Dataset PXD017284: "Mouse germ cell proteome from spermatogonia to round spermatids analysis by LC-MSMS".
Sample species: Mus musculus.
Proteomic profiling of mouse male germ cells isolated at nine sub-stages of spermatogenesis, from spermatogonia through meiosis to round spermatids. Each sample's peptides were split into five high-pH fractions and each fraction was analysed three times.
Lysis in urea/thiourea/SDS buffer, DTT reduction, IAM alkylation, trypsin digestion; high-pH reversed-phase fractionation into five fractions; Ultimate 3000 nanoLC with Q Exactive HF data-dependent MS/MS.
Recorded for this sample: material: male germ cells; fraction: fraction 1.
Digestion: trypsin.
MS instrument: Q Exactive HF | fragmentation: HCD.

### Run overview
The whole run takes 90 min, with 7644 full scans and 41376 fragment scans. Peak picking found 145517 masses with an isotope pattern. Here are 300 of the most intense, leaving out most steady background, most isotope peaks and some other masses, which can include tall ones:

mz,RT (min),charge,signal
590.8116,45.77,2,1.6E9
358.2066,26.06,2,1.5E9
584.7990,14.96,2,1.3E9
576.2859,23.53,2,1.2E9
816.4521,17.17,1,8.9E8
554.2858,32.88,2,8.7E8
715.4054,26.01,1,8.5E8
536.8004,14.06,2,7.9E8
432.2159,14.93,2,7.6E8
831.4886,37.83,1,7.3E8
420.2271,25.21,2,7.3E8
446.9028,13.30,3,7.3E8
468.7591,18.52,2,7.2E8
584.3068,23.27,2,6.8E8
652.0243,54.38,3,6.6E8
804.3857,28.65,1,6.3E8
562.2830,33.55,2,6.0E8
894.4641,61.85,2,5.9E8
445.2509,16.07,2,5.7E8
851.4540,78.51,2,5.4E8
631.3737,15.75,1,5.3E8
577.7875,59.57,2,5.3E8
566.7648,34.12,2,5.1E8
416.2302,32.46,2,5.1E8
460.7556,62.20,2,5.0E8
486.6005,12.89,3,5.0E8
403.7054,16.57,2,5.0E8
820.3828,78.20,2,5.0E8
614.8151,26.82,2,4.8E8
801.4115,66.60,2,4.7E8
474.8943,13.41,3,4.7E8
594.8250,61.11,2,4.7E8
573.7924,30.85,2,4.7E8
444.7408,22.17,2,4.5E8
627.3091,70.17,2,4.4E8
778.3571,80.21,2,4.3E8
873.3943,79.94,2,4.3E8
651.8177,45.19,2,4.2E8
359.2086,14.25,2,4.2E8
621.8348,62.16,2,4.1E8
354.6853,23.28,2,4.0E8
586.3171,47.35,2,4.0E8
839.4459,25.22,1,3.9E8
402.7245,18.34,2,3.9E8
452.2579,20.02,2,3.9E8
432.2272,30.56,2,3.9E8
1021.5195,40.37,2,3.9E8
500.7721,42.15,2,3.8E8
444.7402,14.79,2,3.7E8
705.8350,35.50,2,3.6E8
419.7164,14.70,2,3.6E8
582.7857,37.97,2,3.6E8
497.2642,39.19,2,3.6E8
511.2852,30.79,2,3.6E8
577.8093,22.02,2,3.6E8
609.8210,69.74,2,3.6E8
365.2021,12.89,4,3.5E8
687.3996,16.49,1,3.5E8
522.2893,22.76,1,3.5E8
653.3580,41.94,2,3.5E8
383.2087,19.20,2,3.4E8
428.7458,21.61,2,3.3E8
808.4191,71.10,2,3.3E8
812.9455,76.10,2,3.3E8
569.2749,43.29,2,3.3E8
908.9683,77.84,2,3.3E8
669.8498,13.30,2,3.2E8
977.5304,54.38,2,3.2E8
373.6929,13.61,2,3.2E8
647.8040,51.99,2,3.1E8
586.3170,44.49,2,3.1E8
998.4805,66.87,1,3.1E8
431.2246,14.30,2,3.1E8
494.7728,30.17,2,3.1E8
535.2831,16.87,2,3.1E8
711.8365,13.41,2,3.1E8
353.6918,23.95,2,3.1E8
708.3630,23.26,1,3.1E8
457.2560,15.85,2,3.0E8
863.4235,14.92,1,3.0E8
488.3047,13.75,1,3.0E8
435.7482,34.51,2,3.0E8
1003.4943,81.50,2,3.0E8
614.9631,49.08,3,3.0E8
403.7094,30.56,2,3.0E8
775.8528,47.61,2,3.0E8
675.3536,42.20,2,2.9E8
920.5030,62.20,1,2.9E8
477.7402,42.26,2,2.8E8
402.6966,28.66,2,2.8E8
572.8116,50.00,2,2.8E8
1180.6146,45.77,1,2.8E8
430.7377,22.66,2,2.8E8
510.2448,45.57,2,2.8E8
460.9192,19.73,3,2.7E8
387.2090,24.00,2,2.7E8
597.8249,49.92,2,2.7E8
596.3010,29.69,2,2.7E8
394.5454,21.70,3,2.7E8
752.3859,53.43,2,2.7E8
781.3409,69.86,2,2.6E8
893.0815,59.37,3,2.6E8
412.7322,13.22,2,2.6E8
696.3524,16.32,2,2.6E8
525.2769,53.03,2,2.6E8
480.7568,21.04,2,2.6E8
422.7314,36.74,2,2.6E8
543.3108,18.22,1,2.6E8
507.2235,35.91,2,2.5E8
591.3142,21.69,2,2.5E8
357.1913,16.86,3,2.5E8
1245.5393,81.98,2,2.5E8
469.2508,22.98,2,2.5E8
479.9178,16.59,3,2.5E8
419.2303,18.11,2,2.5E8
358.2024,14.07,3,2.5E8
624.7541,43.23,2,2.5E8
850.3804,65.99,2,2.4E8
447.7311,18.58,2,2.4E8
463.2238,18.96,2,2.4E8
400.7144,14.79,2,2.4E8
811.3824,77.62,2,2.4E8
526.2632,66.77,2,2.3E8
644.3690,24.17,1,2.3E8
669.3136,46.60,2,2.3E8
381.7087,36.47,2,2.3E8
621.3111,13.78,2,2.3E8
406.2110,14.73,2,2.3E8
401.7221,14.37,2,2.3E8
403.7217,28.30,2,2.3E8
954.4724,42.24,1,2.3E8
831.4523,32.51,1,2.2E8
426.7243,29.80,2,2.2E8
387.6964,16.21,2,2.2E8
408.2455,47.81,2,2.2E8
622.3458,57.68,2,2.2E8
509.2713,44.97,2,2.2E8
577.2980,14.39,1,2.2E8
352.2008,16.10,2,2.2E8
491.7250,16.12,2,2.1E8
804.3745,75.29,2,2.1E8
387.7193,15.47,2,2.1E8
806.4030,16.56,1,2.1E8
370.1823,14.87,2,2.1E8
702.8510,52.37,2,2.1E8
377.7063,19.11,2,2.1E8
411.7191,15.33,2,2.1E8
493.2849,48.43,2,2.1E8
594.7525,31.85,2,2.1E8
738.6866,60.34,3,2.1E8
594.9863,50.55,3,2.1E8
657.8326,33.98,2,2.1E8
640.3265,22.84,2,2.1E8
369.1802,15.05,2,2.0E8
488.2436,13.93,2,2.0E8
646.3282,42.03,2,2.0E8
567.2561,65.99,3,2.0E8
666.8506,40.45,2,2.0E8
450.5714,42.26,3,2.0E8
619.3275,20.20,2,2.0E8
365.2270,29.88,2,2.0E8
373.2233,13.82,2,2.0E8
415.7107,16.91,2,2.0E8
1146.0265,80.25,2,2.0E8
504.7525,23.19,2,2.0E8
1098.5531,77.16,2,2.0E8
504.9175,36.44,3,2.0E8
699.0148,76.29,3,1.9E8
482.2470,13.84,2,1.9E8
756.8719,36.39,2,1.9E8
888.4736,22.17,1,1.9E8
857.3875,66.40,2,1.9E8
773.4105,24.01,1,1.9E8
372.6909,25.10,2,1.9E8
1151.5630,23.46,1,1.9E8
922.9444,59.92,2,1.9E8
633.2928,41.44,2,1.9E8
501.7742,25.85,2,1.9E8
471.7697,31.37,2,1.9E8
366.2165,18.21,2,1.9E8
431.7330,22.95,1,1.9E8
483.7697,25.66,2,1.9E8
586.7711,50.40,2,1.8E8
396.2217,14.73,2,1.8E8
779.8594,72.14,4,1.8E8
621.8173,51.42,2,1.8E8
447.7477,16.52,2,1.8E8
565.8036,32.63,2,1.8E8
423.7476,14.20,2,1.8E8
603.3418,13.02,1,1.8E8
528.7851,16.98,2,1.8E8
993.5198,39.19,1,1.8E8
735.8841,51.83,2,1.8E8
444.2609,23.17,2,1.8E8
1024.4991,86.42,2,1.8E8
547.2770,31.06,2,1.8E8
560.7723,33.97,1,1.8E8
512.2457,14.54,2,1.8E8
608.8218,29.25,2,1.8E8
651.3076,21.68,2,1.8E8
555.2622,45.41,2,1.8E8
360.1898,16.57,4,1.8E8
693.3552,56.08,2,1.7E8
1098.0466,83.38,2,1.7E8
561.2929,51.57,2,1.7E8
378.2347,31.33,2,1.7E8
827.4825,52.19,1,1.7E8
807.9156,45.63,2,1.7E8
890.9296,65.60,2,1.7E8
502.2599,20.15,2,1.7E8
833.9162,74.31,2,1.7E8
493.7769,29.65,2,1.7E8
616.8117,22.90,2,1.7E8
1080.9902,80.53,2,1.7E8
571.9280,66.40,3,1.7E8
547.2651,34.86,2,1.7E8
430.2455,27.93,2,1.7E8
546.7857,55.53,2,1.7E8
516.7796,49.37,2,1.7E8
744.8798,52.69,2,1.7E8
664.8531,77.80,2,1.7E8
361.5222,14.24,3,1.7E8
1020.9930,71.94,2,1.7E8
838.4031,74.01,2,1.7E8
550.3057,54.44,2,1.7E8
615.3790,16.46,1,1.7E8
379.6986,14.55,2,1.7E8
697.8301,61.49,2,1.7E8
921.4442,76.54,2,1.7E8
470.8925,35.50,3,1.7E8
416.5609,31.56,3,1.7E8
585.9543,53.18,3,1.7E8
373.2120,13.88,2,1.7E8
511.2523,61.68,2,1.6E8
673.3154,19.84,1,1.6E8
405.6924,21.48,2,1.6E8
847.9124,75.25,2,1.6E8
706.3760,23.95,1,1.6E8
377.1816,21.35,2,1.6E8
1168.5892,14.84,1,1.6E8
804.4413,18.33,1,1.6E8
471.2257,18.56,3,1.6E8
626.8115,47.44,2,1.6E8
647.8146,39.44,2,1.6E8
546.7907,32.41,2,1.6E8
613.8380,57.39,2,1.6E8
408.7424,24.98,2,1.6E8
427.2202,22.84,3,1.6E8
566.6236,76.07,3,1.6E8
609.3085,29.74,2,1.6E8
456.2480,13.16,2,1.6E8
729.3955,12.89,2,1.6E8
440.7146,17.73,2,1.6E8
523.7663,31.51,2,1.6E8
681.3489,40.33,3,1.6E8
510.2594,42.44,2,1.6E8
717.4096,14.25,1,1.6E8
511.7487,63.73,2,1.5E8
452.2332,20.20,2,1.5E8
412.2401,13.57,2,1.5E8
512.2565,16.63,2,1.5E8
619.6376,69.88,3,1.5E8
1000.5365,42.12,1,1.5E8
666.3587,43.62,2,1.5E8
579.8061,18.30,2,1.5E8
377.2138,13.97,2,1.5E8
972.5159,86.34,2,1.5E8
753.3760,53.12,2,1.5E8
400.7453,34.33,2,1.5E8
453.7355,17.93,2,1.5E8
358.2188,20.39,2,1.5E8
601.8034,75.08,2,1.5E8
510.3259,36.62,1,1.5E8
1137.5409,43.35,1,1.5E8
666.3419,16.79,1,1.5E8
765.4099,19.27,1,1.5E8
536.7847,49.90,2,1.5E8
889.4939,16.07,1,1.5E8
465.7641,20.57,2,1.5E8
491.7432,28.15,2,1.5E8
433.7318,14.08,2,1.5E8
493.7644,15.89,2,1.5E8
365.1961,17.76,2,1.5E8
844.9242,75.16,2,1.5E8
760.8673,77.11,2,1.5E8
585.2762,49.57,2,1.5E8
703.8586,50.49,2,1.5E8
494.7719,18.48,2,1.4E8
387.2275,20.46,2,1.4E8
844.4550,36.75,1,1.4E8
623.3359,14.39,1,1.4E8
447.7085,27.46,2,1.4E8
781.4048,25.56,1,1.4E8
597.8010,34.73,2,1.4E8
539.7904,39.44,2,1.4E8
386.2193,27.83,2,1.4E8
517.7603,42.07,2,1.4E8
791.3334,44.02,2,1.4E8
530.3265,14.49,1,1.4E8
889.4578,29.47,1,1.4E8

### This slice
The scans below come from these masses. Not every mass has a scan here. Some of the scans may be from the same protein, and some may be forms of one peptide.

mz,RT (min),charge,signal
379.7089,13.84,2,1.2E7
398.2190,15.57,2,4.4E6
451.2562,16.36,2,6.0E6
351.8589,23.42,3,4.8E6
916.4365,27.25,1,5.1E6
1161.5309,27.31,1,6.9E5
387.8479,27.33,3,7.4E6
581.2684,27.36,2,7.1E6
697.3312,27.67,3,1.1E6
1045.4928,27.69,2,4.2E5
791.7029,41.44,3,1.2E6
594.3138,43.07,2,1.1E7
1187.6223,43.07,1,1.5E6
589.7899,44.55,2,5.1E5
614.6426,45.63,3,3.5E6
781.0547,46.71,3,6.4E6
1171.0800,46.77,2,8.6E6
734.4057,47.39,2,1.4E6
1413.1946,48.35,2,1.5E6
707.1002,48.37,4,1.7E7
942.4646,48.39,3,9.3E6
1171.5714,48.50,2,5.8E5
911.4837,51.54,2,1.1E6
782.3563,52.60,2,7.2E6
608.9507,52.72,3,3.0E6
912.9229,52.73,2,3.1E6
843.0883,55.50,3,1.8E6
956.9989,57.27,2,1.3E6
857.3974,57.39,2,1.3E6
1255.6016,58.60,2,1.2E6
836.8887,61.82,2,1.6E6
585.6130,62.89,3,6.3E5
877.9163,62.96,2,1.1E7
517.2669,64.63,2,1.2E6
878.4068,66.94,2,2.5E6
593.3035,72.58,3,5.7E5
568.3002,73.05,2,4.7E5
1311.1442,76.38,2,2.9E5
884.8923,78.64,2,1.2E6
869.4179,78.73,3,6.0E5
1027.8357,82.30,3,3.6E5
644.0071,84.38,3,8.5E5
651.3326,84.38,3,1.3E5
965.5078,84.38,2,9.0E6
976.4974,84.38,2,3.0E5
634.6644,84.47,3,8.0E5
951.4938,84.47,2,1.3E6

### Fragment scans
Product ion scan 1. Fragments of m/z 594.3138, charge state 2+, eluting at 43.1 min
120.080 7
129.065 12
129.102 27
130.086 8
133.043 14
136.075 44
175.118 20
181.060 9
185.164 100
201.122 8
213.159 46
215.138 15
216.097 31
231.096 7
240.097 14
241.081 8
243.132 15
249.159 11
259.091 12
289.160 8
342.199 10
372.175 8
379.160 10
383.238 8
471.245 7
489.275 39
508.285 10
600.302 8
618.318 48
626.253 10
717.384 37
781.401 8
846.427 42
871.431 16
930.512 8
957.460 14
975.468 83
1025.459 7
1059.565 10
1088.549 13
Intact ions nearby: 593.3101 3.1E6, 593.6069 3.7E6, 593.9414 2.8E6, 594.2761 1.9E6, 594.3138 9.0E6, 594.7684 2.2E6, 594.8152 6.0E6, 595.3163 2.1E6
Ions assigned:
* 175.118 = y1
* 185.164 = a2
* 201.122 = internal SL
* 213.159 = b2
* 215.138 = internal LE-28
* 231.096 = internal EE-28
* 241.081 = internal EE-18
* 243.132 = internal LE
* 259.091 = internal EE
* 289.160 = y2
* 342.199 = b3
* 372.175 = internal LEE
* 471.245 = b4
* 489.275 = y4
* 600.302 = y5-18
* 618.318 = y5
* 717.384 = y6
* 846.427 = y7
* 957.460 = y8-18
* 975.468 = y8
* 1088.549 = y9
Sequences that fit:
1. VLEEVESLNR, probability 0.99

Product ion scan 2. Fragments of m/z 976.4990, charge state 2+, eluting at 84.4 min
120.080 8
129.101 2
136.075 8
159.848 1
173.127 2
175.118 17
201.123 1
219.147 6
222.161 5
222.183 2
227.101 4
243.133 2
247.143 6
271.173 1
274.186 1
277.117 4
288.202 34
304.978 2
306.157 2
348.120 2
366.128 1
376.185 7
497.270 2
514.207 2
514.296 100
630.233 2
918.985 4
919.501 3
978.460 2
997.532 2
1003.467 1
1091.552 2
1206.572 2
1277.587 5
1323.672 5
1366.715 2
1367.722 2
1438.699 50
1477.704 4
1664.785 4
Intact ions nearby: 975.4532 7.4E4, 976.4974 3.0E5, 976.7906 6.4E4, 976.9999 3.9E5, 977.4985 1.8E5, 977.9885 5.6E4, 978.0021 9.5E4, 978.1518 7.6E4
Ions assigned:
* 136.075 = Y immonium
* 175.118 = y1
* 227.101 = internal PE
* 243.133 = internal EL
* 271.173 = y2-17
* 288.202 = y2
* 348.120 = b3-18
* 366.128 = b3
* 497.270 = y4-17
* 514.296 = y4
* 630.233 = b5
* 918.985 = y16^2
* 997.532 = y9
* 1323.672 = b12
* 1438.699 = b13
* 1664.785 = b15
Sequences that fit:
1. DSYIEVLLPLGTDPELR with a sodium ion in place of a proton (+21.982 Da) (unlocalised), probability 0.90

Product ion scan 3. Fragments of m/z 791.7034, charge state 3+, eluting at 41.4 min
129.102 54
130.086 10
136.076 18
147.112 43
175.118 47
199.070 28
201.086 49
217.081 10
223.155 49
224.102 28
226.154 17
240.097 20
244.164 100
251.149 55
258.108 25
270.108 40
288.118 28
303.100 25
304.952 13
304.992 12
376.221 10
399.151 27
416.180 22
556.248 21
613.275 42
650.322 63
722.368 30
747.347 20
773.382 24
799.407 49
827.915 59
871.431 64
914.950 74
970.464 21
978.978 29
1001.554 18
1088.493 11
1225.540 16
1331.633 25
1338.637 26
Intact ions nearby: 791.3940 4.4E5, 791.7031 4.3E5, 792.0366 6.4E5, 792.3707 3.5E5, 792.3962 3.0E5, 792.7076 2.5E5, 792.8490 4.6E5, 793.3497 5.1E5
Ions assigned:
* 175.118 = y1
* 199.070 = b2-18
* 201.086 = internal AE
* 217.081 = b2
* 240.097 = internal EQ-18
* 258.108 = internal EQ
* 270.108 = b3-18
* 288.118 = b3
* 399.151 = b4-18
* 650.322 = y5
* 722.368 = y12^2
* 747.347 = y6-18
* 799.407 = y14^2
* 827.915 = y15^2
* 871.431 = y16^2
* 914.950 = y17^2
* 970.464 = y18-17^2
* 978.978 = y18^2
Sequences that fit:
1. ESAEQSSGPGPSLRPQN[Deamidated]STTWR, probability 0.85

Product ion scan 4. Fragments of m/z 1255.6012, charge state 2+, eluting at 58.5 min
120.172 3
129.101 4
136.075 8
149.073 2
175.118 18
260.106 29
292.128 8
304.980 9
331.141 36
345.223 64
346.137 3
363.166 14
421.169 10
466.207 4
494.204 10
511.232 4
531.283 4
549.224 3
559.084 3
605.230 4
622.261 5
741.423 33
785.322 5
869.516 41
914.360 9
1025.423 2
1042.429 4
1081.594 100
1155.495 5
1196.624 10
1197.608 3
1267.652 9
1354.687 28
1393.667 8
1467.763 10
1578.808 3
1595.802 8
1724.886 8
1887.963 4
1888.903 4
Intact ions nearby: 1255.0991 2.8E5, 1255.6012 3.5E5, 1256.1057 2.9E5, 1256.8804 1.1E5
Ions assigned: no assignments
Sequences that fit: unassigned

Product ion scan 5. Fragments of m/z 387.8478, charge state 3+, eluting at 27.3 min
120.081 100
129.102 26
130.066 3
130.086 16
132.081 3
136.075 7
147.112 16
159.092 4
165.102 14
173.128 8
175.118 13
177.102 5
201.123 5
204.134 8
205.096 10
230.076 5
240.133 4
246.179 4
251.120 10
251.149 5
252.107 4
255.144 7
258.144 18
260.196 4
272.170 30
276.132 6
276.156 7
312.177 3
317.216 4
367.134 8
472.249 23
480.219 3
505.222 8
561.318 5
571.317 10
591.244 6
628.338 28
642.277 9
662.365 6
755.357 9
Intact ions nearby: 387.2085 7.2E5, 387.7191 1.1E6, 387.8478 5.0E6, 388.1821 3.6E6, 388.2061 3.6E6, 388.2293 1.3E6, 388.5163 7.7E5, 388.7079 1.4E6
Ions assigned:
* 120.081 = F immonium
* 129.102 = y1-18
* 130.066 = y2-17^2
* 130.086 = y1-17
* 147.112 = y1
* 230.076 = internal ND
* 251.120 = a2
* 251.149 = internal LH
* 252.107 = internal HN
* 258.144 = y2-18
* 276.132 = internal FQ
* 276.156 = y2
* 367.134 = internal HND
* 480.219 = internal LHND
* 505.222 = y4
* 642.277 = y5
* 755.357 = y6
Sequences that fit:
1. MFQLHNDEK, probability 0.99

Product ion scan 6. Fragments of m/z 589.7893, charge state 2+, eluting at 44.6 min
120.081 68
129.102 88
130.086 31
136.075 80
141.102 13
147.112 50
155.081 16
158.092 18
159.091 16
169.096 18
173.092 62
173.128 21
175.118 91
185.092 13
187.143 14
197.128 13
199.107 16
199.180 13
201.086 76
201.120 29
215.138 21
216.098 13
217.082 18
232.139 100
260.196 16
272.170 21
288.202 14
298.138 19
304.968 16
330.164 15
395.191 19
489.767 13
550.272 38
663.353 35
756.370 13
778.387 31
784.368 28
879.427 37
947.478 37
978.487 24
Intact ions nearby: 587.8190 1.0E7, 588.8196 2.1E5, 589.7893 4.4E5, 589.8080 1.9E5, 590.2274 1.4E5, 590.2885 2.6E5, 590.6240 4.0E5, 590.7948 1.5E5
Ions assigned:
* 120.081 = F immonium
* 158.092 = y1-17
* 173.092 = a2
* 175.118 = y1
* 201.086 = b2
* 330.164 = internal EVT
* 550.272 = y5
* 663.353 = y6
* 778.387 = y7
* 879.427 = y8
Sequences that fit:
1. AEVTDIGFGNR, probability 0.99

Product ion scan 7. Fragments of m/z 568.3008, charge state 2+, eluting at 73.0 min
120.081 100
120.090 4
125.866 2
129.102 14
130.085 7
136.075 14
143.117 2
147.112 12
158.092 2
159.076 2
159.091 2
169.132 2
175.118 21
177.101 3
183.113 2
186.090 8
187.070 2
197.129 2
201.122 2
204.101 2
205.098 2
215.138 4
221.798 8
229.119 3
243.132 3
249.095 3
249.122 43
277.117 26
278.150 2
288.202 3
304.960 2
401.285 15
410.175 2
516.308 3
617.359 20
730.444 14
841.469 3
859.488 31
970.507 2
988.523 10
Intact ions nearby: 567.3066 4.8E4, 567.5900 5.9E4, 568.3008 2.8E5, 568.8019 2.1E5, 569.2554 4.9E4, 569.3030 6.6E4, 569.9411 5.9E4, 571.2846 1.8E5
Ions assigned:
* 120.081 = F immonium
* 158.092 = y1-17
* 175.118 = y1
* 197.129 = internal LT-18
* 201.122 = internal N[Deamidated]L-28
* 215.138 = internal LT
* 229.119 = internal N[Deamidated]L
* 243.132 = internal EL
* 249.122 = a2
* 277.117 = b2
* 288.202 = y2
* 401.285 = y3
* 516.308 = y4
* 617.359 = y5
* 730.444 = y6
* 841.469 = y7-18
* 859.488 = y7
* 970.507 = y8-18
* 988.523 = y8
Sequences that fit:
1. FEELTN[Deamidated]LIR, probability 0.99

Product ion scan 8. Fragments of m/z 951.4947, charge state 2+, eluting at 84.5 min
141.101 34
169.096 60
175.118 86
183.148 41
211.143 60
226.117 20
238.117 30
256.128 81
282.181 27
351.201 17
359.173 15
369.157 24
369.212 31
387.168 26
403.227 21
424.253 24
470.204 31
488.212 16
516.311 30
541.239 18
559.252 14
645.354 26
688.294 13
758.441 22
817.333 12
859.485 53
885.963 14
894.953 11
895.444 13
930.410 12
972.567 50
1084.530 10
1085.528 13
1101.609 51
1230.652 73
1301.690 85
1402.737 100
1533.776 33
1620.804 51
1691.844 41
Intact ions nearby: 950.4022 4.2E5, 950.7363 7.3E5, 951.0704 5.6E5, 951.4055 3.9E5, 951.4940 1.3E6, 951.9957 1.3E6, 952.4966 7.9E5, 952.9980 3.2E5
Ions assigned:
* 141.101 = internal PA-28
* 169.096 = internal PA
* 175.118 = y1
* 183.148 = a2
* 211.143 = b2
* 238.117 = internal PAS-18
* 256.128 = internal PAS
* 282.181 = b3
* 351.201 = b4-18
* 369.212 = b4
* 387.168 = internal PASM
* 403.227 = y3
* 488.212 = internal PASMT
* 516.311 = y4
* 559.252 = internal PASMTA
* 645.354 = y5
* 758.441 = y6
* 859.485 = y7
* 894.953 = y16^2
* 972.567 = y8
* 1101.609 = y9
* 1230.652 = y10
* 1301.690 = y11
* 1402.737 = y12
* 1533.776 = y13
* 1620.804 = y14
* 1691.844 = y15
Sequences that fit:
1. IPASMTAEELTLEILDR, probability 0.99

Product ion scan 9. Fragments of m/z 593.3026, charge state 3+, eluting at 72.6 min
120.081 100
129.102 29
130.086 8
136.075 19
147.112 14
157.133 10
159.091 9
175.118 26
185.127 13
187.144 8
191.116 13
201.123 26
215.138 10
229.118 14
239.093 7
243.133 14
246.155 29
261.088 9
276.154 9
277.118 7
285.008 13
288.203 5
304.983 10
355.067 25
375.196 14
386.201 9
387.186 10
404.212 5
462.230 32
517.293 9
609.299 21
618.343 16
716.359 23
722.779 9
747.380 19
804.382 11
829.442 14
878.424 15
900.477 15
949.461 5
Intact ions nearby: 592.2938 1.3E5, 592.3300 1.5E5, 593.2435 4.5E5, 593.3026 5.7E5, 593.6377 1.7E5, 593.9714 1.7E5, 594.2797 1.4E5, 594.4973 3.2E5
Ions assigned:
* 129.102 = y1-18
* 130.086 = y1-17
* 147.112 = y1
* 276.154 = y2
* 386.201 = y3-18
* 387.186 = y3-17
* 404.212 = y3
* 517.293 = y4
* 618.343 = y5
* 716.359 = b6
* 747.380 = y6
* 829.442 = b7
* 878.424 = y7
* 900.477 = b8
* 949.461 = y8
Sequences that fit:
1. KVMLDELAMETLQEK, probability 0.99

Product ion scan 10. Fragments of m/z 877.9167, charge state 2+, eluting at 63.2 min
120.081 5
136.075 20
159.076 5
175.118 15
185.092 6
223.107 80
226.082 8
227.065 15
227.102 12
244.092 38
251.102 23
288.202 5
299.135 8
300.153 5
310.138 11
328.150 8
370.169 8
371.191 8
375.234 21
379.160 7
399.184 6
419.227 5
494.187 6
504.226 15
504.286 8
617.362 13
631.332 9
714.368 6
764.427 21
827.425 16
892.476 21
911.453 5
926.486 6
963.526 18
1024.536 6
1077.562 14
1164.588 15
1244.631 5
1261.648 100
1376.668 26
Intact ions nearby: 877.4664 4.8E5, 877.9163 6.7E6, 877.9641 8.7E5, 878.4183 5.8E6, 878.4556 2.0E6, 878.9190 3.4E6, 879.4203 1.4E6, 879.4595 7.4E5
Ions assigned:
* 120.081 = F immonium
* 136.075 = Y immonium
* 175.118 = y1
* 185.092 = internal PS
* 223.107 = a2
* 244.092 = internal QD
* 251.102 = b2
* 288.202 = y2
* 299.135 = internal PSN
* 370.169 = internal PSNA
* 375.234 = y3
* 379.160 = b3
* 494.187 = b4
* 617.362 = y5
* 631.332 = y11^2
* 764.427 = y6
* 892.476 = y7
* 963.526 = y8
* 1077.562 = y9
* 1164.588 = y10
* 1244.631 = y11-17
* 1261.648 = y11
* 1376.668 = y12
Sequences that fit:
1. SYQDPSNAQFLESIR, probability 0.99

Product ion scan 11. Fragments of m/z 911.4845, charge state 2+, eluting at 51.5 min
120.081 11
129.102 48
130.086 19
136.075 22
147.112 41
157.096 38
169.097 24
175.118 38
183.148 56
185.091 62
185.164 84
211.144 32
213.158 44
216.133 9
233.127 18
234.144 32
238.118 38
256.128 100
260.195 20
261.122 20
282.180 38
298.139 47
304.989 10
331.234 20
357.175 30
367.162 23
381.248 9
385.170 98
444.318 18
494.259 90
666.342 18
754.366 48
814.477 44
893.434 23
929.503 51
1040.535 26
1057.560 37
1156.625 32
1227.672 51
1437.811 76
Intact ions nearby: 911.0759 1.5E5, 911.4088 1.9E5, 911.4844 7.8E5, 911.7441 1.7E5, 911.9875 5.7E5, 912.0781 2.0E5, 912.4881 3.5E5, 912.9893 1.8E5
Ions assigned:
* 129.102 = y1-18
* 130.086 = y1-17
* 147.112 = y1
* 157.096 = a2
* 169.097 = internal PA
* 183.148 = internal PI-28
* 185.091 = b2
* 211.144 = internal PI
* 238.118 = b3-18
* 256.128 = b3
* 260.195 = y2
* 282.180 = internal PIA
* 298.139 = internal PAE
* 331.234 = y3
* 357.175 = a4
* 367.162 = b4-18
* 381.248 = internal PIAV
* 385.170 = b4
* 444.318 = y4
* 666.342 = b7
* 814.477 = y7
* 929.503 = y8
* 1040.535 = y9-17
* 1057.560 = y9
* 1156.625 = y10
* 1227.672 = y11
* 1437.811 = y13
Sequences that fit:
1. SPAEPIAVQN[Deamidated]NQQLALK, probability 0.95

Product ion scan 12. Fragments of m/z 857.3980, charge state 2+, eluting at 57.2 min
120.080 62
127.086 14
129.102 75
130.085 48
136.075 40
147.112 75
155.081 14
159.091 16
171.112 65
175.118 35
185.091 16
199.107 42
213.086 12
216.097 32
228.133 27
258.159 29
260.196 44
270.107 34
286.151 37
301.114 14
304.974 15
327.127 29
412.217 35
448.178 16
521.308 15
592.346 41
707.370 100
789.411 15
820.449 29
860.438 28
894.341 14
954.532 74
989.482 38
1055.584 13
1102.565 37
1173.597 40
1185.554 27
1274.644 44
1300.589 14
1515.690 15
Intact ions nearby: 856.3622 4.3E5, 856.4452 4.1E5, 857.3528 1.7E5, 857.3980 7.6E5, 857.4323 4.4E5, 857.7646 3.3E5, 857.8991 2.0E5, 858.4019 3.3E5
Ions assigned:
* 120.080 = F immonium
* 129.102 = y1-18
* 130.085 = y1-17
* 136.075 = Y immonium
* 147.112 = y1
* 171.112 = a2
* 185.091 = internal PS
* 199.107 = b2
* 216.097 = internal SQ
* 260.196 = y2
* 301.114 = internal N[Deamidated]AN
* 448.178 = internal N[Deamidated]ANF
* 521.308 = y4
* 592.346 = y5
* 707.370 = y6
* 820.449 = y7
* 894.341 = b8
* 1300.589 = y11
* 1515.690 = y13
Sequences that fit:
1. TPSQDSDYIN[Deamidated]ANFIK, probability 0.99

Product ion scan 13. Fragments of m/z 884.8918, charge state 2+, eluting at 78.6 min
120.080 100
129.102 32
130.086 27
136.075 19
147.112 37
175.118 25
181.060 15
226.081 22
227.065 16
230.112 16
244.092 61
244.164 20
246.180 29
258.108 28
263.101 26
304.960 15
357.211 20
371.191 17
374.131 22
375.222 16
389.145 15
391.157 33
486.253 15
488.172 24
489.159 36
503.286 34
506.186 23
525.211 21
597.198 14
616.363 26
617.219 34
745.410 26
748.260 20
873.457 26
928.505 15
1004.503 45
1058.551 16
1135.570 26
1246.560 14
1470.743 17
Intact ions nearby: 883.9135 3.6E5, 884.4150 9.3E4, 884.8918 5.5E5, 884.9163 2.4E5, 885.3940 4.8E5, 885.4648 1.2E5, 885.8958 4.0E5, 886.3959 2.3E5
Ions assigned:
* 120.080 = F immonium
* 129.102 = y1-18
* 130.086 = y1-17
* 147.112 = y1
* 226.081 = b2-18
* 227.065 = b2-17
* 230.112 = internal QE-28
* 244.092 = b2
* 246.180 = y2
* 258.108 = internal QE
* 263.101 = internal DF
* 357.211 = y3-18
* 371.191 = internal QEI
* 374.131 = b3-17
* 375.222 = y3
* 389.145 = internal MQE
* 391.157 = b3
* 486.253 = y4-17
* 488.172 = b4-18
* 489.159 = b4-17
* 506.186 = b4
* 616.363 = y5
* 617.219 = b5-17
* 745.410 = y6
* 748.260 = b6-17
* 873.457 = y7
* 1004.503 = y8
Sequences that fit:
1. QDFDQMMQEIQEVK, probability 0.99

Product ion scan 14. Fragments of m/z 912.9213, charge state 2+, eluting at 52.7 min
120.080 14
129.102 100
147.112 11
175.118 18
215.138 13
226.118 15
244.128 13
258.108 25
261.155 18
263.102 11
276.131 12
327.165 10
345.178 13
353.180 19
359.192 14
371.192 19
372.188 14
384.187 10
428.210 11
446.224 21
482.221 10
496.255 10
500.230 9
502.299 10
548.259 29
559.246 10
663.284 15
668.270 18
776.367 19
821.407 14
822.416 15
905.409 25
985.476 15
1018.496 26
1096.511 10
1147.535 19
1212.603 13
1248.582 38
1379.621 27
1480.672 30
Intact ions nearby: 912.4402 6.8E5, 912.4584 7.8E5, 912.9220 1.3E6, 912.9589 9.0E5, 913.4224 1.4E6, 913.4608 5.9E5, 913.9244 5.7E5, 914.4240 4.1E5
Ions assigned:
* 175.118 = y1
* 244.128 = internal DK
* 327.165 = b3-18
* 345.178 = b3
* 428.210 = b4-18
* 446.224 = b4
* 548.259 = y4
* 559.246 = b5-18
* 663.284 = y5
* 776.367 = y6
* 905.409 = y7
* 1018.496 = y8
* 1147.535 = y9
* 1248.582 = y10
* 1379.621 = y11
* 1480.672 = y12
Sequences that fit:
1. TDKTMTELEIDMNQR, probability 0.99
Probable co-eluting peptide: ELQELVQYPVEHPDK (2+, m/z 912.46): y1 147.112, y3 359.192, b3 371.192, b4 500.230, y7 821.407

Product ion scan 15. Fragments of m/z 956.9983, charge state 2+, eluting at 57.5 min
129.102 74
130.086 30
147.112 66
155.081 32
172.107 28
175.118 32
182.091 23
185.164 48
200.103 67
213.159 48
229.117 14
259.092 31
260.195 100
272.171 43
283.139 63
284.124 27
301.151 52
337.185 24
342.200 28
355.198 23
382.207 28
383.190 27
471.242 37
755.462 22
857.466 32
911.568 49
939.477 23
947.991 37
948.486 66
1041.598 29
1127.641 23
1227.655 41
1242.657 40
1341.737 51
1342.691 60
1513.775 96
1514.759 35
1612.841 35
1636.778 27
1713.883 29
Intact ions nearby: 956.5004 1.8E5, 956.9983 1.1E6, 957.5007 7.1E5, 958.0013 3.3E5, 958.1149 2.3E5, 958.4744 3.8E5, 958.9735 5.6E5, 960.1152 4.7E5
Ions assigned:
* 129.102 = y1-18
* 130.086 = y1-17
* 147.112 = y1
* 155.081 = internal PG
* 172.107 = a2
* 182.091 = b2-18
* 200.103 = b2
* 229.117 = internal LD
* 260.195 = y2
* 283.139 = b3-18
* 284.124 = b3-17
* 301.151 = b3
* 342.200 = internal LLD
* 382.207 = b4-18
* 383.190 = b4-17
* 755.462 = y7
* 857.466 = y16^2
* 911.568 = y8
* 947.991 = p-18^2
* 948.486 = p-17^2
* 1127.641 = y10
* 1242.657 = y11
* 1341.737 = y12
* 1513.775 = y14
* 1612.841 = y15
* 1636.778 = b16-17
* 1713.883 = y16
Sequences that fit:
1. QATVGDVN[Deamidated]TDRPGLLDLK, probability 0.99

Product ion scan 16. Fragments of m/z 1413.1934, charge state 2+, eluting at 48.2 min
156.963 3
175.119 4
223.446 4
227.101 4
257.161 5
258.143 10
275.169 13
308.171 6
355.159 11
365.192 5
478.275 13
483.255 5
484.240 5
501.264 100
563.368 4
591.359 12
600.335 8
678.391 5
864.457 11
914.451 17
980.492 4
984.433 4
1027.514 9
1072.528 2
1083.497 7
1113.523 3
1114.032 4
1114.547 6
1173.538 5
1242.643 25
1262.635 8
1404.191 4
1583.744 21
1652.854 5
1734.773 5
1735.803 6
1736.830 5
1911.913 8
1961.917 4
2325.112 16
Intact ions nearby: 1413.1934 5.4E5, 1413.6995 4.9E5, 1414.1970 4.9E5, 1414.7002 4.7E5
Ions assigned:
* 227.101 = internal PE
* 257.161 = y2-18
* 258.143 = y2-17
* 275.169 = y2
* 308.171 = b3
* 355.159 = internal PEQ
* 365.192 = b4
* 478.275 = b5
* 483.255 = y4-18
* 484.240 = y4-17
* 501.264 = y4
* 591.359 = b6
* 600.335 = y5
* 678.391 = b7
* 864.457 = b9
* 914.451 = y8
* 1027.514 = b10
* 1113.523 = b22^2
* 1114.032 = b22^2+i
* 1114.547 = b11
* 1173.538 = y11
* 1242.643 = b12
* 1404.191 = p-18^2
* 1583.744 = y15
* 1652.854 = b16
* 1911.913 = b19
* 1961.917 = y18
* 2325.112 = b23
Sequences that fit:
1. LGHGLLSGEYSKPALESGDGEQVPEQK, probability 0.99

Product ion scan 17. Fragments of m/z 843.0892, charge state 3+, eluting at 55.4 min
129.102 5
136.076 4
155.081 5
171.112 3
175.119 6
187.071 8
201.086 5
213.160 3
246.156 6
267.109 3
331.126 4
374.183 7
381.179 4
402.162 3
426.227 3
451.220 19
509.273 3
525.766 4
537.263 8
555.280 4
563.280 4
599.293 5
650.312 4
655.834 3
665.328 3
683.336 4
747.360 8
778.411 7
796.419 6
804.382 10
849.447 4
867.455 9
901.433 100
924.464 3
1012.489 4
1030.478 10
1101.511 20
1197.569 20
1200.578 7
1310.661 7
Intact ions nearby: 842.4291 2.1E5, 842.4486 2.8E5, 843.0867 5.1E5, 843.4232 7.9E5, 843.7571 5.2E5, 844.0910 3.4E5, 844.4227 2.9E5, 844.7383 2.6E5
Ions assigned: no assignments
Sequences that fit: no reliable match

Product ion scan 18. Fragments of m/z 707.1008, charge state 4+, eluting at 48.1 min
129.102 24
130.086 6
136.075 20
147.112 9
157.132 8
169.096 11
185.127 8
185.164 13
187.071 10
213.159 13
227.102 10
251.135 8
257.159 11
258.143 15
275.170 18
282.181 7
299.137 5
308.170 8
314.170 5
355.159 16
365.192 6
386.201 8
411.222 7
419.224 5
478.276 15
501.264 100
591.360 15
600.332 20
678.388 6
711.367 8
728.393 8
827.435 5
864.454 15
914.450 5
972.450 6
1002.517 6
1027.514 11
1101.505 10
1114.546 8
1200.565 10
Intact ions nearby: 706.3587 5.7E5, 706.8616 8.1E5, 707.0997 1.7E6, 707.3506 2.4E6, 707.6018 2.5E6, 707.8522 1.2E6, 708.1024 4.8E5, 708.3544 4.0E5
Same neutral mass as scan 16, at another charge and at about the same time. The peaks in common include scan 16's b7, b9, b10, b11, y2, y4, y5 and y8.
Ions assigned:
* 129.102 = y1-18
* 130.086 = y1-17
* 136.075 = Y immonium
* 147.112 = y1
* 157.132 = internal AL-28
* 169.096 = internal PA
* 185.127 = internal AL
* 187.071 = internal GE
* 227.102 = internal PE
* 251.135 = y4^2
* 257.159 = y2-18
* 258.143 = y2-17
* 275.170 = y2
* 282.181 = internal PAL
* 308.170 = b3
* 314.170 = internal ALE
* 355.159 = internal PEQ
* 365.192 = b4
* 386.201 = y3-18
* 411.222 = internal PALE
* 478.276 = b5
* 501.264 = y4
* 591.360 = b6
* 600.332 = y5
* 678.388 = b7
* 711.367 = y6-17
* 728.393 = y6
* 864.454 = b9
* 914.450 = y8
* 1027.514 = b10
* 1114.546 = b11
Sequences that fit:
1. LGHGLLSGEYSKPALESGDGEQVPEQK, probability 0.99

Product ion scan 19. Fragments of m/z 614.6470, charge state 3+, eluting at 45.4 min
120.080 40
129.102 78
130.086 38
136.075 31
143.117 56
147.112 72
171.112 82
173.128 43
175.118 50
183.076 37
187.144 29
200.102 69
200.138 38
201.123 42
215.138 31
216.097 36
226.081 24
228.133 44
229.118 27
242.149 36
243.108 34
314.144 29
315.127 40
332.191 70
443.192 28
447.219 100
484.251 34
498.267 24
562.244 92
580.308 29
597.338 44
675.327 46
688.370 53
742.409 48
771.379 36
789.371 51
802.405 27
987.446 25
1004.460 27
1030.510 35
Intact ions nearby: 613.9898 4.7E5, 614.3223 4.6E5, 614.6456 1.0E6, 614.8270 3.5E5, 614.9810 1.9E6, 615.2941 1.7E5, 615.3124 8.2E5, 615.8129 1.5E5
Ions assigned:
* 129.102 = y1-18
* 130.086 = y1-17
* 143.117 = a2
* 147.112 = y1
* 171.112 = b2
* 200.102 = internal AQ
* 200.138 = internal NL-28
* 201.123 = internal ID-28
* 216.097 = internal NT
* 228.133 = internal NL
* 229.118 = internal ID
* 242.149 = b3
* 243.108 = internal QN
* 314.144 = internal AQN
* 332.191 = y3
* 447.219 = y4
* 484.251 = b5
* 562.244 = y5
* 580.308 = b6-17
* 597.338 = b6
* 675.327 = y6
* 789.371 = y7
* 1004.460 = y9
Sequences that fit:
1. VAAQNLIQNTNIDN[Deamidated]GQK, probability 0.99

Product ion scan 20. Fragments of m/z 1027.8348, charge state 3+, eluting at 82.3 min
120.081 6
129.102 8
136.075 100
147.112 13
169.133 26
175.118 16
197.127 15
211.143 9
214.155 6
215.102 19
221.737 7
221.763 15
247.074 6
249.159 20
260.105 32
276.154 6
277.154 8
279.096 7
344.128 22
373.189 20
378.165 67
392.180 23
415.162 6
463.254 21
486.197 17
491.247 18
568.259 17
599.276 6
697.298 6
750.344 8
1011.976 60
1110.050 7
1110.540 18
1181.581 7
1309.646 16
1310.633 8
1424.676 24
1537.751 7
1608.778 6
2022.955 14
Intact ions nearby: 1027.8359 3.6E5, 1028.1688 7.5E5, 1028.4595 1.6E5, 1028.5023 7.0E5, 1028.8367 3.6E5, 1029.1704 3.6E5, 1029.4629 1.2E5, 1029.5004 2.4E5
Ions assigned:
* 129.102 = y1-18
* 136.075 = Y immonium
* 147.112 = y1
* 169.133 = internal PV-28
* 197.127 = internal PV
* 211.143 = internal LP
* 215.102 = b2
* 247.074 = internal MD
* 249.159 = internal YI-28
* 260.105 = internal MQ
* 276.154 = y2
* 277.154 = internal YI
* 279.096 = internal DY
* 344.128 = internal PMD
* 373.189 = internal IMQ
* 378.165 = b3
* 392.180 = internal DYI
* 415.162 = internal PMDA
* 463.254 = a4
* 486.197 = internal PMDAA
* 491.247 = b4
* 568.259 = y4
* 697.298 = y5
* 750.344 = b6
* 1011.976 = y17^2
* 1110.050 = y19^2
* 1309.646 = y10
* 1424.676 = y11
* 1537.751 = y12
* 1608.778 = y13
* 2022.955 = y17
Sequences that fit:
1. VDYIMQLPVPMDAALN[Deamidated]KEELLEYEEK, probability 0.95

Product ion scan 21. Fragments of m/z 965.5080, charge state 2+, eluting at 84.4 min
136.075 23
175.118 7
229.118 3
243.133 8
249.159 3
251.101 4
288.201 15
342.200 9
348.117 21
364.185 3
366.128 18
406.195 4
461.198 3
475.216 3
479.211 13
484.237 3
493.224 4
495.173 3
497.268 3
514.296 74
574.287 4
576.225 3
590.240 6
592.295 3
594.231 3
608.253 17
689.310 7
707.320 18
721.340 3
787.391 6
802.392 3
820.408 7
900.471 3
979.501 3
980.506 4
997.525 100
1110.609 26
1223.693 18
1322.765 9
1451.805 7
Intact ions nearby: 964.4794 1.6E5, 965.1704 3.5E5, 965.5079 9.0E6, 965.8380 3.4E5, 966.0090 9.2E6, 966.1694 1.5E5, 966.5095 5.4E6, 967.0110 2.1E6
Compared with scan 2, this peptide measures about 21.98 Da lighter. Shared peaks include scan 2's b3, y1, y2, y4 and y9. Moved by the same mass: that scan's b5 to 608.253.
Ions assigned:
* 136.075 = Y immonium
* 175.118 = y1
* 229.118 = internal EV
* 243.133 = internal IE
* 251.101 = internal SY
* 288.201 = y2
* 342.200 = internal IEV
* 348.117 = b3-18
* 364.185 = internal SYI
* 366.128 = b3
* 406.195 = internal YIE
* 461.198 = b4-18
* 479.211 = b4
* 484.237 = internal PLGTD
* 493.224 = internal SYIE
* 497.268 = y4-17
* 514.296 = y4
* 590.240 = b5-18
* 608.253 = b5
* 689.310 = b6-18
* 707.320 = b6
* 787.391 = y7
* 802.392 = b7-18
* 820.408 = b7
* 900.471 = y8
* 980.506 = y9-17
* 997.525 = y9
* 1110.609 = y10
* 1223.693 = y11
* 1322.765 = y12
* 1451.805 = y13
Sequences that fit:
1. DSYIEVLLPLGTDPELR, probability 0.99

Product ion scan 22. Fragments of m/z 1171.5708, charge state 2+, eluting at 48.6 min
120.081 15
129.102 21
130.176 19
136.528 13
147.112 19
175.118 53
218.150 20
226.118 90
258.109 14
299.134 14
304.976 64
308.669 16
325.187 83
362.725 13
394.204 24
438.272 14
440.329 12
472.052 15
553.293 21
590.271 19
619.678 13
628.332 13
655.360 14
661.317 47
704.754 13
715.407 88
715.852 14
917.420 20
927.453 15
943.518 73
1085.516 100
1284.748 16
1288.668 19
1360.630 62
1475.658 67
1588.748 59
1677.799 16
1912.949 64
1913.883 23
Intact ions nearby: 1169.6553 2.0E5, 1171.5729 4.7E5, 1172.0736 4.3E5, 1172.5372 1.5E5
Ions assigned:
* 129.102 = y1-18
* 147.112 = y1
* 218.150 = y2
* 325.187 = internal PQV
* 438.272 = internal PQVL
* 553.293 = internal PQVLN[Deamidated]
* 590.271 = y5
* 661.317 = y6
* 917.420 = y8
* 1085.516 = y10
* 1360.630 = y13
* 1475.658 = y14
* 1588.748 = y15
* 1912.949 = y18
Sequences that fit:
1. LGSTAPQVLN[Deamidated]TSSPAQQAENEAK, probability 0.90

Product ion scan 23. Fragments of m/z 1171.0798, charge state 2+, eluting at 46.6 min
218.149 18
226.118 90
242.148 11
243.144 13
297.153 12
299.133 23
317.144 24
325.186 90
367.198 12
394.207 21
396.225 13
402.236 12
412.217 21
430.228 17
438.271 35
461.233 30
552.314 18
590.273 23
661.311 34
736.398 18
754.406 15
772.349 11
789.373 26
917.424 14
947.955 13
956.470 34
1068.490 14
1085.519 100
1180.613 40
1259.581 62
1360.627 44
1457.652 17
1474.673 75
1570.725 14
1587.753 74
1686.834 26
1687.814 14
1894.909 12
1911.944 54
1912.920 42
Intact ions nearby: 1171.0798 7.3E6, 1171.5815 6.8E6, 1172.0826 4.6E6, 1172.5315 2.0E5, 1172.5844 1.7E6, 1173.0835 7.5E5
Relative to scan 22, this peptide measures about 0.98 Da lighter. The peaks in common include scan 22's y2, y5, y6, y8, y10 and y13. Shifted by that mass: scan 22's y14 to 1474.673, y15 to 1587.753, y18 to 1911.944.
Ions assigned:
* 218.149 = y2
* 226.118 = internal PQ
* 297.153 = internal APQ
* 317.144 = internal GSTA
* 325.186 = internal PQV
* 396.225 = internal APQV
* 402.236 = a5
* 412.217 = b5-18
* 430.228 = b5
* 438.271 = internal PQVL
* 461.233 = y4
* 552.314 = internal PQVLN
* 590.273 = y5
* 661.311 = y6
* 736.398 = b8-18
* 754.406 = b8
* 772.349 = y7-17
* 789.373 = y7
* 917.424 = y8
* 947.955 = y18-17^2
* 956.470 = y18^2
* 1068.490 = y10-17
* 1085.519 = y10
* 1259.581 = y12
* 1360.627 = y13
* 1457.652 = y14-17
* 1474.673 = y14
* 1570.725 = y15-17
* 1587.753 = y15
* 1686.834 = y16
* 1894.909 = y18-17
* 1911.944 = y18
Sequences that fit:
1. LGSTAPQVLNTSSPAQQAENEAK, probability 0.99

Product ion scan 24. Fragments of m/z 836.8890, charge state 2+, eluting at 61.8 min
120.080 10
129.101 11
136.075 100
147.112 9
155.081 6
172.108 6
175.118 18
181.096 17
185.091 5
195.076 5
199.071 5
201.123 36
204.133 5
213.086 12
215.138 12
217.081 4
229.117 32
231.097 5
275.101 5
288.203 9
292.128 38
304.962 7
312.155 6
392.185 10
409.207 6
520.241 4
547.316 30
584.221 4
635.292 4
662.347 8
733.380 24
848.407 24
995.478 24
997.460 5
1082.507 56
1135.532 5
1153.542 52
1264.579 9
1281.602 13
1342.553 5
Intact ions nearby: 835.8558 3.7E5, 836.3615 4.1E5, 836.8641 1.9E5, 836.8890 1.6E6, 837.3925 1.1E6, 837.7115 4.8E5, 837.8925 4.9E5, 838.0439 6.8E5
Ions assigned:
* 120.080 = F immonium
* 136.075 = Y immonium
* 175.118 = y1
* 201.123 = a2
* 215.138 = internal TL
* 229.117 = b2
* 288.203 = y2
* 292.128 = internal YQ
* 392.185 = b3
* 520.241 = b4
* 547.316 = y5
* 662.347 = y6
* 733.380 = y7
* 848.407 = y8
* 995.478 = y9
* 1082.507 = y10
* 1135.532 = y11-18
* 1153.542 = y11
* 1264.579 = y12-17
* 1281.602 = y12
Sequences that fit:
1. DLYQASFDADSATLR, probability 0.99

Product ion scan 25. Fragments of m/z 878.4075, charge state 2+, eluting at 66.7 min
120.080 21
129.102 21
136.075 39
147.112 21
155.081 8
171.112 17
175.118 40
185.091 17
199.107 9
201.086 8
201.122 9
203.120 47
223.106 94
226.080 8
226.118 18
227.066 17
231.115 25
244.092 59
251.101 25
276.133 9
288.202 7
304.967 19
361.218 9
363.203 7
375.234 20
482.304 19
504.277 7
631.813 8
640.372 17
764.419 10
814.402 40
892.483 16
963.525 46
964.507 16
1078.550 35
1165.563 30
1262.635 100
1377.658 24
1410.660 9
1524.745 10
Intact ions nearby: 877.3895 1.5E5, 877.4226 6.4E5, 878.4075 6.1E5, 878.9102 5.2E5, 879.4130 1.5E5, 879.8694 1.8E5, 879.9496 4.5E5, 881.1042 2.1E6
Against scan 10, this peptide measures about 0.98 Da heavier. Recurring here: that scan's b2, y1, y2, y3, y6, y7 and y8. Shifted by that mass, divided by the ion's charge: scan 10's y9 to 1078.550, y10 to 1165.563, y11 to 1262.635, y11^2 to 631.813, y12 to 1377.658.
Ions assigned:
* 120.080 = F immonium
* 136.075 = Y immonium
* 175.118 = y1
* 185.091 = internal PS
* 201.122 = internal SI
* 223.106 = a2
* 244.092 = internal QD
* 251.101 = b2
* 276.133 = internal QF
* 288.202 = y2
* 375.234 = y3
* 504.277 = y4
* 631.813 = y11^2
* 764.419 = y6
* 892.483 = y7
* 963.525 = y8
* 1078.550 = y9
* 1165.563 = y10
* 1262.635 = y11
* 1377.658 = y12
Sequences that fit:
1. SYQDPSN[Deamidated]AQFLESIR, probability 0.98

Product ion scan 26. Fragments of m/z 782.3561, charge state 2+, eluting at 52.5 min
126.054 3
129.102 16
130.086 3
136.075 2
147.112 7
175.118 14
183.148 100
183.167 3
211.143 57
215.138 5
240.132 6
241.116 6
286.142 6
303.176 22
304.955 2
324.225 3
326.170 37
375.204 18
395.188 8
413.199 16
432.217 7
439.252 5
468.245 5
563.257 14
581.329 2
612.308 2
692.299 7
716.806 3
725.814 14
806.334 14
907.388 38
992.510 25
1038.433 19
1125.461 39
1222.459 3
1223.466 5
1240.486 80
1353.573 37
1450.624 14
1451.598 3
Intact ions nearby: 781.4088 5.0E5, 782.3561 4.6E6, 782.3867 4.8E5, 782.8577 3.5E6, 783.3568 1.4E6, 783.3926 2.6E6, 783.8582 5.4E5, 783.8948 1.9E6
Ions assigned:
* 175.118 = y1
* 183.148 = a2
* 211.143 = b2
* 303.176 = y2
* 324.225 = b3
* 326.170 = internal PID
* 413.199 = internal PIDS
* 432.217 = y3
* 439.252 = b4
* 563.257 = y4
* 692.299 = y5
* 716.806 = y12-18^2
* 725.814 = y12^2
* 806.334 = y6
* 907.388 = y7
* 1038.433 = y8
* 1125.461 = y9
* 1223.466 = y10-17
* 1240.486 = y10
* 1353.573 = y11
* 1450.624 = y12
Sequences that fit:
1. IPIDSMTNEMEQR, probability 0.99

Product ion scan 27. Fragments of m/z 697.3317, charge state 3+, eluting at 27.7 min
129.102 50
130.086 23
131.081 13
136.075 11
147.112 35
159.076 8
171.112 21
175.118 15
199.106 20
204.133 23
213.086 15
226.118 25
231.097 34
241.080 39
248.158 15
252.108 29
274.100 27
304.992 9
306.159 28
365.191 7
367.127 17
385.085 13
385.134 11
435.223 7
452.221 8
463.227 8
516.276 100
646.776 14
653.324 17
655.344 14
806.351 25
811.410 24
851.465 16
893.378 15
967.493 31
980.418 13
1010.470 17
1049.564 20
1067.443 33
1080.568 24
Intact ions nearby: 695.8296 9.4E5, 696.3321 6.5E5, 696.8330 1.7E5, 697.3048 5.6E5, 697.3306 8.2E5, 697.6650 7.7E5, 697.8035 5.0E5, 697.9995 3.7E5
Ions assigned:
* 129.102 = y1-18
* 130.086 = y1-17
* 131.081 = internal SA-28
* 147.112 = y1
* 159.076 = internal SA
* 171.112 = internal LG
* 231.097 = a2
* 241.080 = b2-18
* 248.158 = y2
* 252.108 = internal GGH
* 274.100 = internal EGS
* 365.191 = internal GGHL
* 385.134 = b4-18
* 516.276 = y5
* 653.324 = y6
* 811.410 = y8
* 967.493 = y10
* 1080.568 = y11
Sequences that fit:
1. EEGSQDGGHLLGVSAHPGNTK, probability 0.90
Probable co-eluting peptide: TPQSSSPMDQMGK (2+, m/z 697.30): b2 199.106, y2 204.133, y4 463.227, y7 806.351, y8 893.378, y9 980.418, y10 1067.443

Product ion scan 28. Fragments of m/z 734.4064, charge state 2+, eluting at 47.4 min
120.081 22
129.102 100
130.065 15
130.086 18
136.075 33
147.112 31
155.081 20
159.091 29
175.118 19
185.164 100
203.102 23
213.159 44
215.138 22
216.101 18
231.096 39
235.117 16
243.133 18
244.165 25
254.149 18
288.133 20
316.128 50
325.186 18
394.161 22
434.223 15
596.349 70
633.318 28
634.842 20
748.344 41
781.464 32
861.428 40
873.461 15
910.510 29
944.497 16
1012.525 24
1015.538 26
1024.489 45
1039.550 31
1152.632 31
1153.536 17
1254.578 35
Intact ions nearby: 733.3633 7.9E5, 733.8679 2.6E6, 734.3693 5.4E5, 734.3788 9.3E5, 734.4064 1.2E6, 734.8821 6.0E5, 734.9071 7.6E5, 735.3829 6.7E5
Ions assigned:
* 129.102 = y1-18
* 130.086 = y1-17
* 147.112 = y1
* 325.186 = b8-17^2
* 634.842 = y14^2
* 873.461 = y9
* 944.497 = y10
* 1015.538 = y11
Sequences that fit:
1. KAPGVAAAVAEDAGLK, probability 0.90

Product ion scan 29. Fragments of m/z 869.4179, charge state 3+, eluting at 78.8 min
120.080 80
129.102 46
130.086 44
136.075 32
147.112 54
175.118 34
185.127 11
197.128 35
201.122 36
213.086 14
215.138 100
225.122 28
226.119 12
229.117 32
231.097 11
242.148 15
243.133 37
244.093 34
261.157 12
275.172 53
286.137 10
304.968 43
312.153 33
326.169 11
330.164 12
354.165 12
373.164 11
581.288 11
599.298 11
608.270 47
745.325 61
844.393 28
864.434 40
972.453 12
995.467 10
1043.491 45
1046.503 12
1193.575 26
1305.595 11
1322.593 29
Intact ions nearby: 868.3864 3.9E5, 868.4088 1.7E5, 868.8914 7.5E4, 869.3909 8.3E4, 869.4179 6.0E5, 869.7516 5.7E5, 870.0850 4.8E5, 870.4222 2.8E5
Ions assigned:
* 129.102 = y1-18
* 130.086 = y1-17
* 147.112 = y1
* 201.122 = y2-17
* 215.138 = a2
* 225.122 = b2-18
* 229.117 = internal VE
* 242.148 = internal LQ
* 243.133 = b2
* 244.093 = internal EN
* 275.172 = y3
* 312.153 = internal TVE-18
* 330.164 = internal TVE
* 354.165 = b3-18
* 373.164 = y7^2
* 581.288 = b5-18
* 599.298 = b5
* 608.270 = y6
* 745.325 = y7
* 844.393 = y8
* 972.453 = y9
* 995.467 = y18-18^2
* 1043.491 = y10
* 1193.575 = b10
* 1305.595 = b11-17
Sequences that fit:
1. ELENLQHTVEELQAQVHSMDGAK, probability 0.99

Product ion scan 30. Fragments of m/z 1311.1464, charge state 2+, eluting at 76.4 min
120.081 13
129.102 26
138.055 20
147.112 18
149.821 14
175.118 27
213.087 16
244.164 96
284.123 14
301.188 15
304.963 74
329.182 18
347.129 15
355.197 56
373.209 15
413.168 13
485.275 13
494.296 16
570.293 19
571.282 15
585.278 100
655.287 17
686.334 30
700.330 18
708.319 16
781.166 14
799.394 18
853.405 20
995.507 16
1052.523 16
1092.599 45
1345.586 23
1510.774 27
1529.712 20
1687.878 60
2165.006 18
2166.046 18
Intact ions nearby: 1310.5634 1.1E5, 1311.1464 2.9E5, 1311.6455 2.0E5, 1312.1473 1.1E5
Ions assigned:
* 129.102 = y1-18
* 147.112 = y1
* 213.087 = internal PD
* 244.164 = y2
* 284.123 = internal PGE
* 301.188 = a4
* 329.182 = b4
* 355.197 = y3-18
* 373.209 = y3
* 413.168 = internal PGEE
* 585.278 = y5
* 686.334 = y6
* 1092.599 = y10
* 1345.586 = b13
* 1510.774 = y14
* 1529.712 = b15
Sequences that fit:
1. GTGLQPGEEELPDIAPPLVTPDEPK, carrying a sodium ion in place of a proton (+21.982 Da) at an undetermined site, probability 0.40

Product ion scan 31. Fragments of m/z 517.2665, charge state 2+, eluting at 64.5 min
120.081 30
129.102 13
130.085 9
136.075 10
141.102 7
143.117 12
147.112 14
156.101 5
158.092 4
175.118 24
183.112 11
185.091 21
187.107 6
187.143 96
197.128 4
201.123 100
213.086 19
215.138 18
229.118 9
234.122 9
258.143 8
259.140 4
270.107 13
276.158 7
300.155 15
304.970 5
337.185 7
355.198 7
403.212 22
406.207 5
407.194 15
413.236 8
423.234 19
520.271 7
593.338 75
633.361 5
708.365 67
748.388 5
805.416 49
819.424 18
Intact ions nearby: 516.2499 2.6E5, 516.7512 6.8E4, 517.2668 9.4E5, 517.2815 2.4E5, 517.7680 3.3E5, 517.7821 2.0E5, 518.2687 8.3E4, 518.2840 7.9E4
Ions assigned:
* 120.081 = F immonium
* 158.092 = y1-17
* 175.118 = y1
* 185.091 = internal PD-28
* 201.123 = a2
* 213.086 = internal PD
* 229.118 = b2
* 259.140 = y2-17
* 270.107 = internal PDG
* 403.212 = y7^2
* 406.207 = y3-17
* 423.234 = y3
* 593.338 = y5
* 708.365 = y6
* 805.416 = y7
Sequences that fit:
1. DLPDGLFTR, probability 0.99
Probable co-eluting peptide: TLADIIMEK (2+, m/z 517.28): y1 147.112, b2 215.138, y3 407.194, y5 633.361, y6 748.388, y7 819.424

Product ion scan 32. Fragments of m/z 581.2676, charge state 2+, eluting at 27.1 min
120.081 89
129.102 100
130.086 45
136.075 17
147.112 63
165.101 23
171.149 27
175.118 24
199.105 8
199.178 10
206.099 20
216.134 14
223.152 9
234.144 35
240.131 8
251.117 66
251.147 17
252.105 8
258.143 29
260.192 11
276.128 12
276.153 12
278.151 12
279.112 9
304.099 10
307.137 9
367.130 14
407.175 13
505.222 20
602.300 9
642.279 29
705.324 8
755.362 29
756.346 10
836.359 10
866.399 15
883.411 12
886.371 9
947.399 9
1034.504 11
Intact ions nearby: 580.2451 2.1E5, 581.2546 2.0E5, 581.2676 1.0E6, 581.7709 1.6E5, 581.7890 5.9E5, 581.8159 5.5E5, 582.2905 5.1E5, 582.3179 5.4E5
The same neutral mass as scan 5, at another charge and at about the same time. The peaks in common include that scan's y1, y2, y4, y5 and y6.
Ions assigned:
* 120.081 = F immonium
* 129.102 = y1-18
* 130.086 = y1-17
* 147.112 = y1
* 223.152 = internal LH-28
* 251.117 = a2
* 251.147 = internal LH
* 258.143 = y2-18
* 276.153 = y2
* 279.112 = b2
* 367.130 = internal HND
* 407.175 = b3
* 505.222 = y4
* 642.279 = y5
* 755.362 = y6
* 866.399 = y7-17
* 883.411 = y7
* 886.371 = b7
Sequences that fit:
1. MFQLHNDEK, probability 0.99

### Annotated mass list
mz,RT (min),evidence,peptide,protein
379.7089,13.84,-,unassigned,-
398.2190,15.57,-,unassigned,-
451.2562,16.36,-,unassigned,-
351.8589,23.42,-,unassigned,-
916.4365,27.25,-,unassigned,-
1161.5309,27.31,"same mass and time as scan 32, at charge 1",MFQLHNDEK,Acot9
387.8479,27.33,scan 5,MFQLHNDEK,Acot9
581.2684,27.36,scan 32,MFQLHNDEK,Acot9
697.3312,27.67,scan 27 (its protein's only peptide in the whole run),EEGSQDGGHLLGVSAHPGNTK,Mtnap1 (rests on one peptide)
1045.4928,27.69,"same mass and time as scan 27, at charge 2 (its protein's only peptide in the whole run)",EEGSQDGGHLLGVSAHPGNTK,Mtnap1 (rests on one peptide)
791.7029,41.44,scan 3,ESAEQSSGPGPSLRPQN[Deamidated]STTWR,Prrc2a
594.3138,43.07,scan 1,VLEEVESLNR,Ints7
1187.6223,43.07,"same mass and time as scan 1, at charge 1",VLEEVESLNR,Ints7
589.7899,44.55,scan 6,AEVTDIGFGNR,Ptpn12
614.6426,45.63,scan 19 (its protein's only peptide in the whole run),VAAQNLIQNTNIDN[Deamidated]GQK,Med29 (rests on one peptide)
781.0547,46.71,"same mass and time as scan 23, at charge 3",LGSTAPQVLNTSSPAQQAENEAK,Nsfl1c
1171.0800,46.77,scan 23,LGSTAPQVLNTSSPAQQAENEAK,Nsfl1c
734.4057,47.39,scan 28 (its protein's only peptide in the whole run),KAPGVAAAVAEDAGLK,Dcun1d5 (rests on one peptide)
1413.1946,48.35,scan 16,LGHGLLSGEYSKPALESGDGEQVPEQK,Usp5
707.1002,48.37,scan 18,LGHGLLSGEYSKPALESGDGEQVPEQK,Usp5
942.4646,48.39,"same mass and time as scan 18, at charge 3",LGHGLLSGEYSKPALESGDGEQVPEQK,Usp5
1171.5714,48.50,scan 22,LGSTAPQVLN[Deamidated]TSSPAQQAENEAK,Nsfl1c
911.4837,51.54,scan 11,SPAEPIAVQN[Deamidated]NQQLALK,Ints7
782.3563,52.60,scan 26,IPIDSMTNEMEQR,Ints7
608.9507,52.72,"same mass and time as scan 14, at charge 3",TDKTMTELEIDMNQR,Usp5
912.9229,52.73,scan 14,TDKTMTELEIDMNQR,Usp5
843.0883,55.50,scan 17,unassigned,-
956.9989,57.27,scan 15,QATVGDVN[Deamidated]TDRPGLLDLK,Dbi
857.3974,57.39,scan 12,TPSQDSDYIN[Deamidated]ANFIK,Ptpn12
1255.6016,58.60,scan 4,unassigned,-
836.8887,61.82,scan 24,DLYQASFDADSATLR,Ints7
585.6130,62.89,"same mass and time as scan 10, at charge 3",SYQDPSNAQFLESIR,Nsfl1c
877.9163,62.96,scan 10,SYQDPSNAQFLESIR,Nsfl1c
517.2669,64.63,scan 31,DLPDGLFTR,Arap1
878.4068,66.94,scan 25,SYQDPSN[Deamidated]AQFLESIR,Nsfl1c
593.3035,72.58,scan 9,KVMLDELAMETLQEK,Gripap1
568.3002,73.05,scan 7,FEELTN[Deamidated]LIR,Eif3c
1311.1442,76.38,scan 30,"GTGLQPGEEELPDIAPPLVTPDEPK and a sodium ion in place of a proton (+21.982 Da), position not fixed by the fragments (only a guess)","Usp5, if the peptide is right"
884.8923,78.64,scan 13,QDFDQMMQEIQEVK,Slc30a9
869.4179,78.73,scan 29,ELENLQHTVEELQAQVHSMDGAK,Gripap1
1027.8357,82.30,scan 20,VDYIMQLPVPMDAALN[Deamidated]KEELLEYEEK,Usp5
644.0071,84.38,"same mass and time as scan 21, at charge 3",DSYIEVLLPLGTDPELR,Acot9 (or a close relative)
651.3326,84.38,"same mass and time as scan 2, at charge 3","DSYIEVLLPLGTDPELR, carrying a sodium ion in place of a proton (+21.982 Da) at an undetermined site",Acot9 (or a close relative)
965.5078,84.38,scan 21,DSYIEVLLPLGTDPELR,Acot9 (or a close relative)
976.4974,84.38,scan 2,DSYIEVLLPLGTDPELR + a sodium ion in place of a proton (+21.982 Da) (site open),Acot9 (or a close relative)
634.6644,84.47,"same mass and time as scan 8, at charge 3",IPASMTAEELTLEILDR,Arap1
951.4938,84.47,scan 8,IPASMTAEELTLEILDR,Arap1

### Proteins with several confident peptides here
- Scans 1, 11, 24 and 26: 4 peptides of Integrator complex subunit 7 (Ints7, Q7TQK1). These scans cover residues 687-701, 755-764, 814-830 and 868-880 of its 966 residues.
- Scans 2, 5, 21 and 32: 2 peptides of Acyl-coenzyme A thioesterase 9, mitochondrial (Acot9, Q9R0X4). These scans cover residues 84-100 and 184-192 of its 439 residues. 1 of the peptides could also come from a close relative.
- Scans 6 and 12: 2 peptides of Tyrosine-protein phosphatase non-receptor type 12 (Ptpn12, P35831). These scans cover residues 81-95 and 750-760 of its 775 residues.
- Scans 8 and 31: 2 peptides of Arf-GAP with Rho-GAP domain, ANK repeat and PH domain-containing protein 1 (Arap1, Q4LDD4). These scans cover residues 1039-1047 and 1195-1211 of its 1452 residues.
- Scans 9 and 29: 2 peptides of GRIP1-associated protein 1 (Gripap1, Q8VD04). These scans cover residues 395-409 and 465-487 of its 806 residues.
- Scans 10, 22, 23 and 25: 2 peptides of NSFL1 cofactor p47 (Nsfl1c, Q9CZ44). These scans cover residues 200-214 and 260-282 of its 370 residues.
- Scans 14, 16, 18 and 20: 3 peptides of Ubiquitin carboxyl-terminal hydrolase 5 (Usp5, P56399). These scans cover residues 289-303, 380-406 and 483-508 of its 858 residues. Scan 30 may belong here too.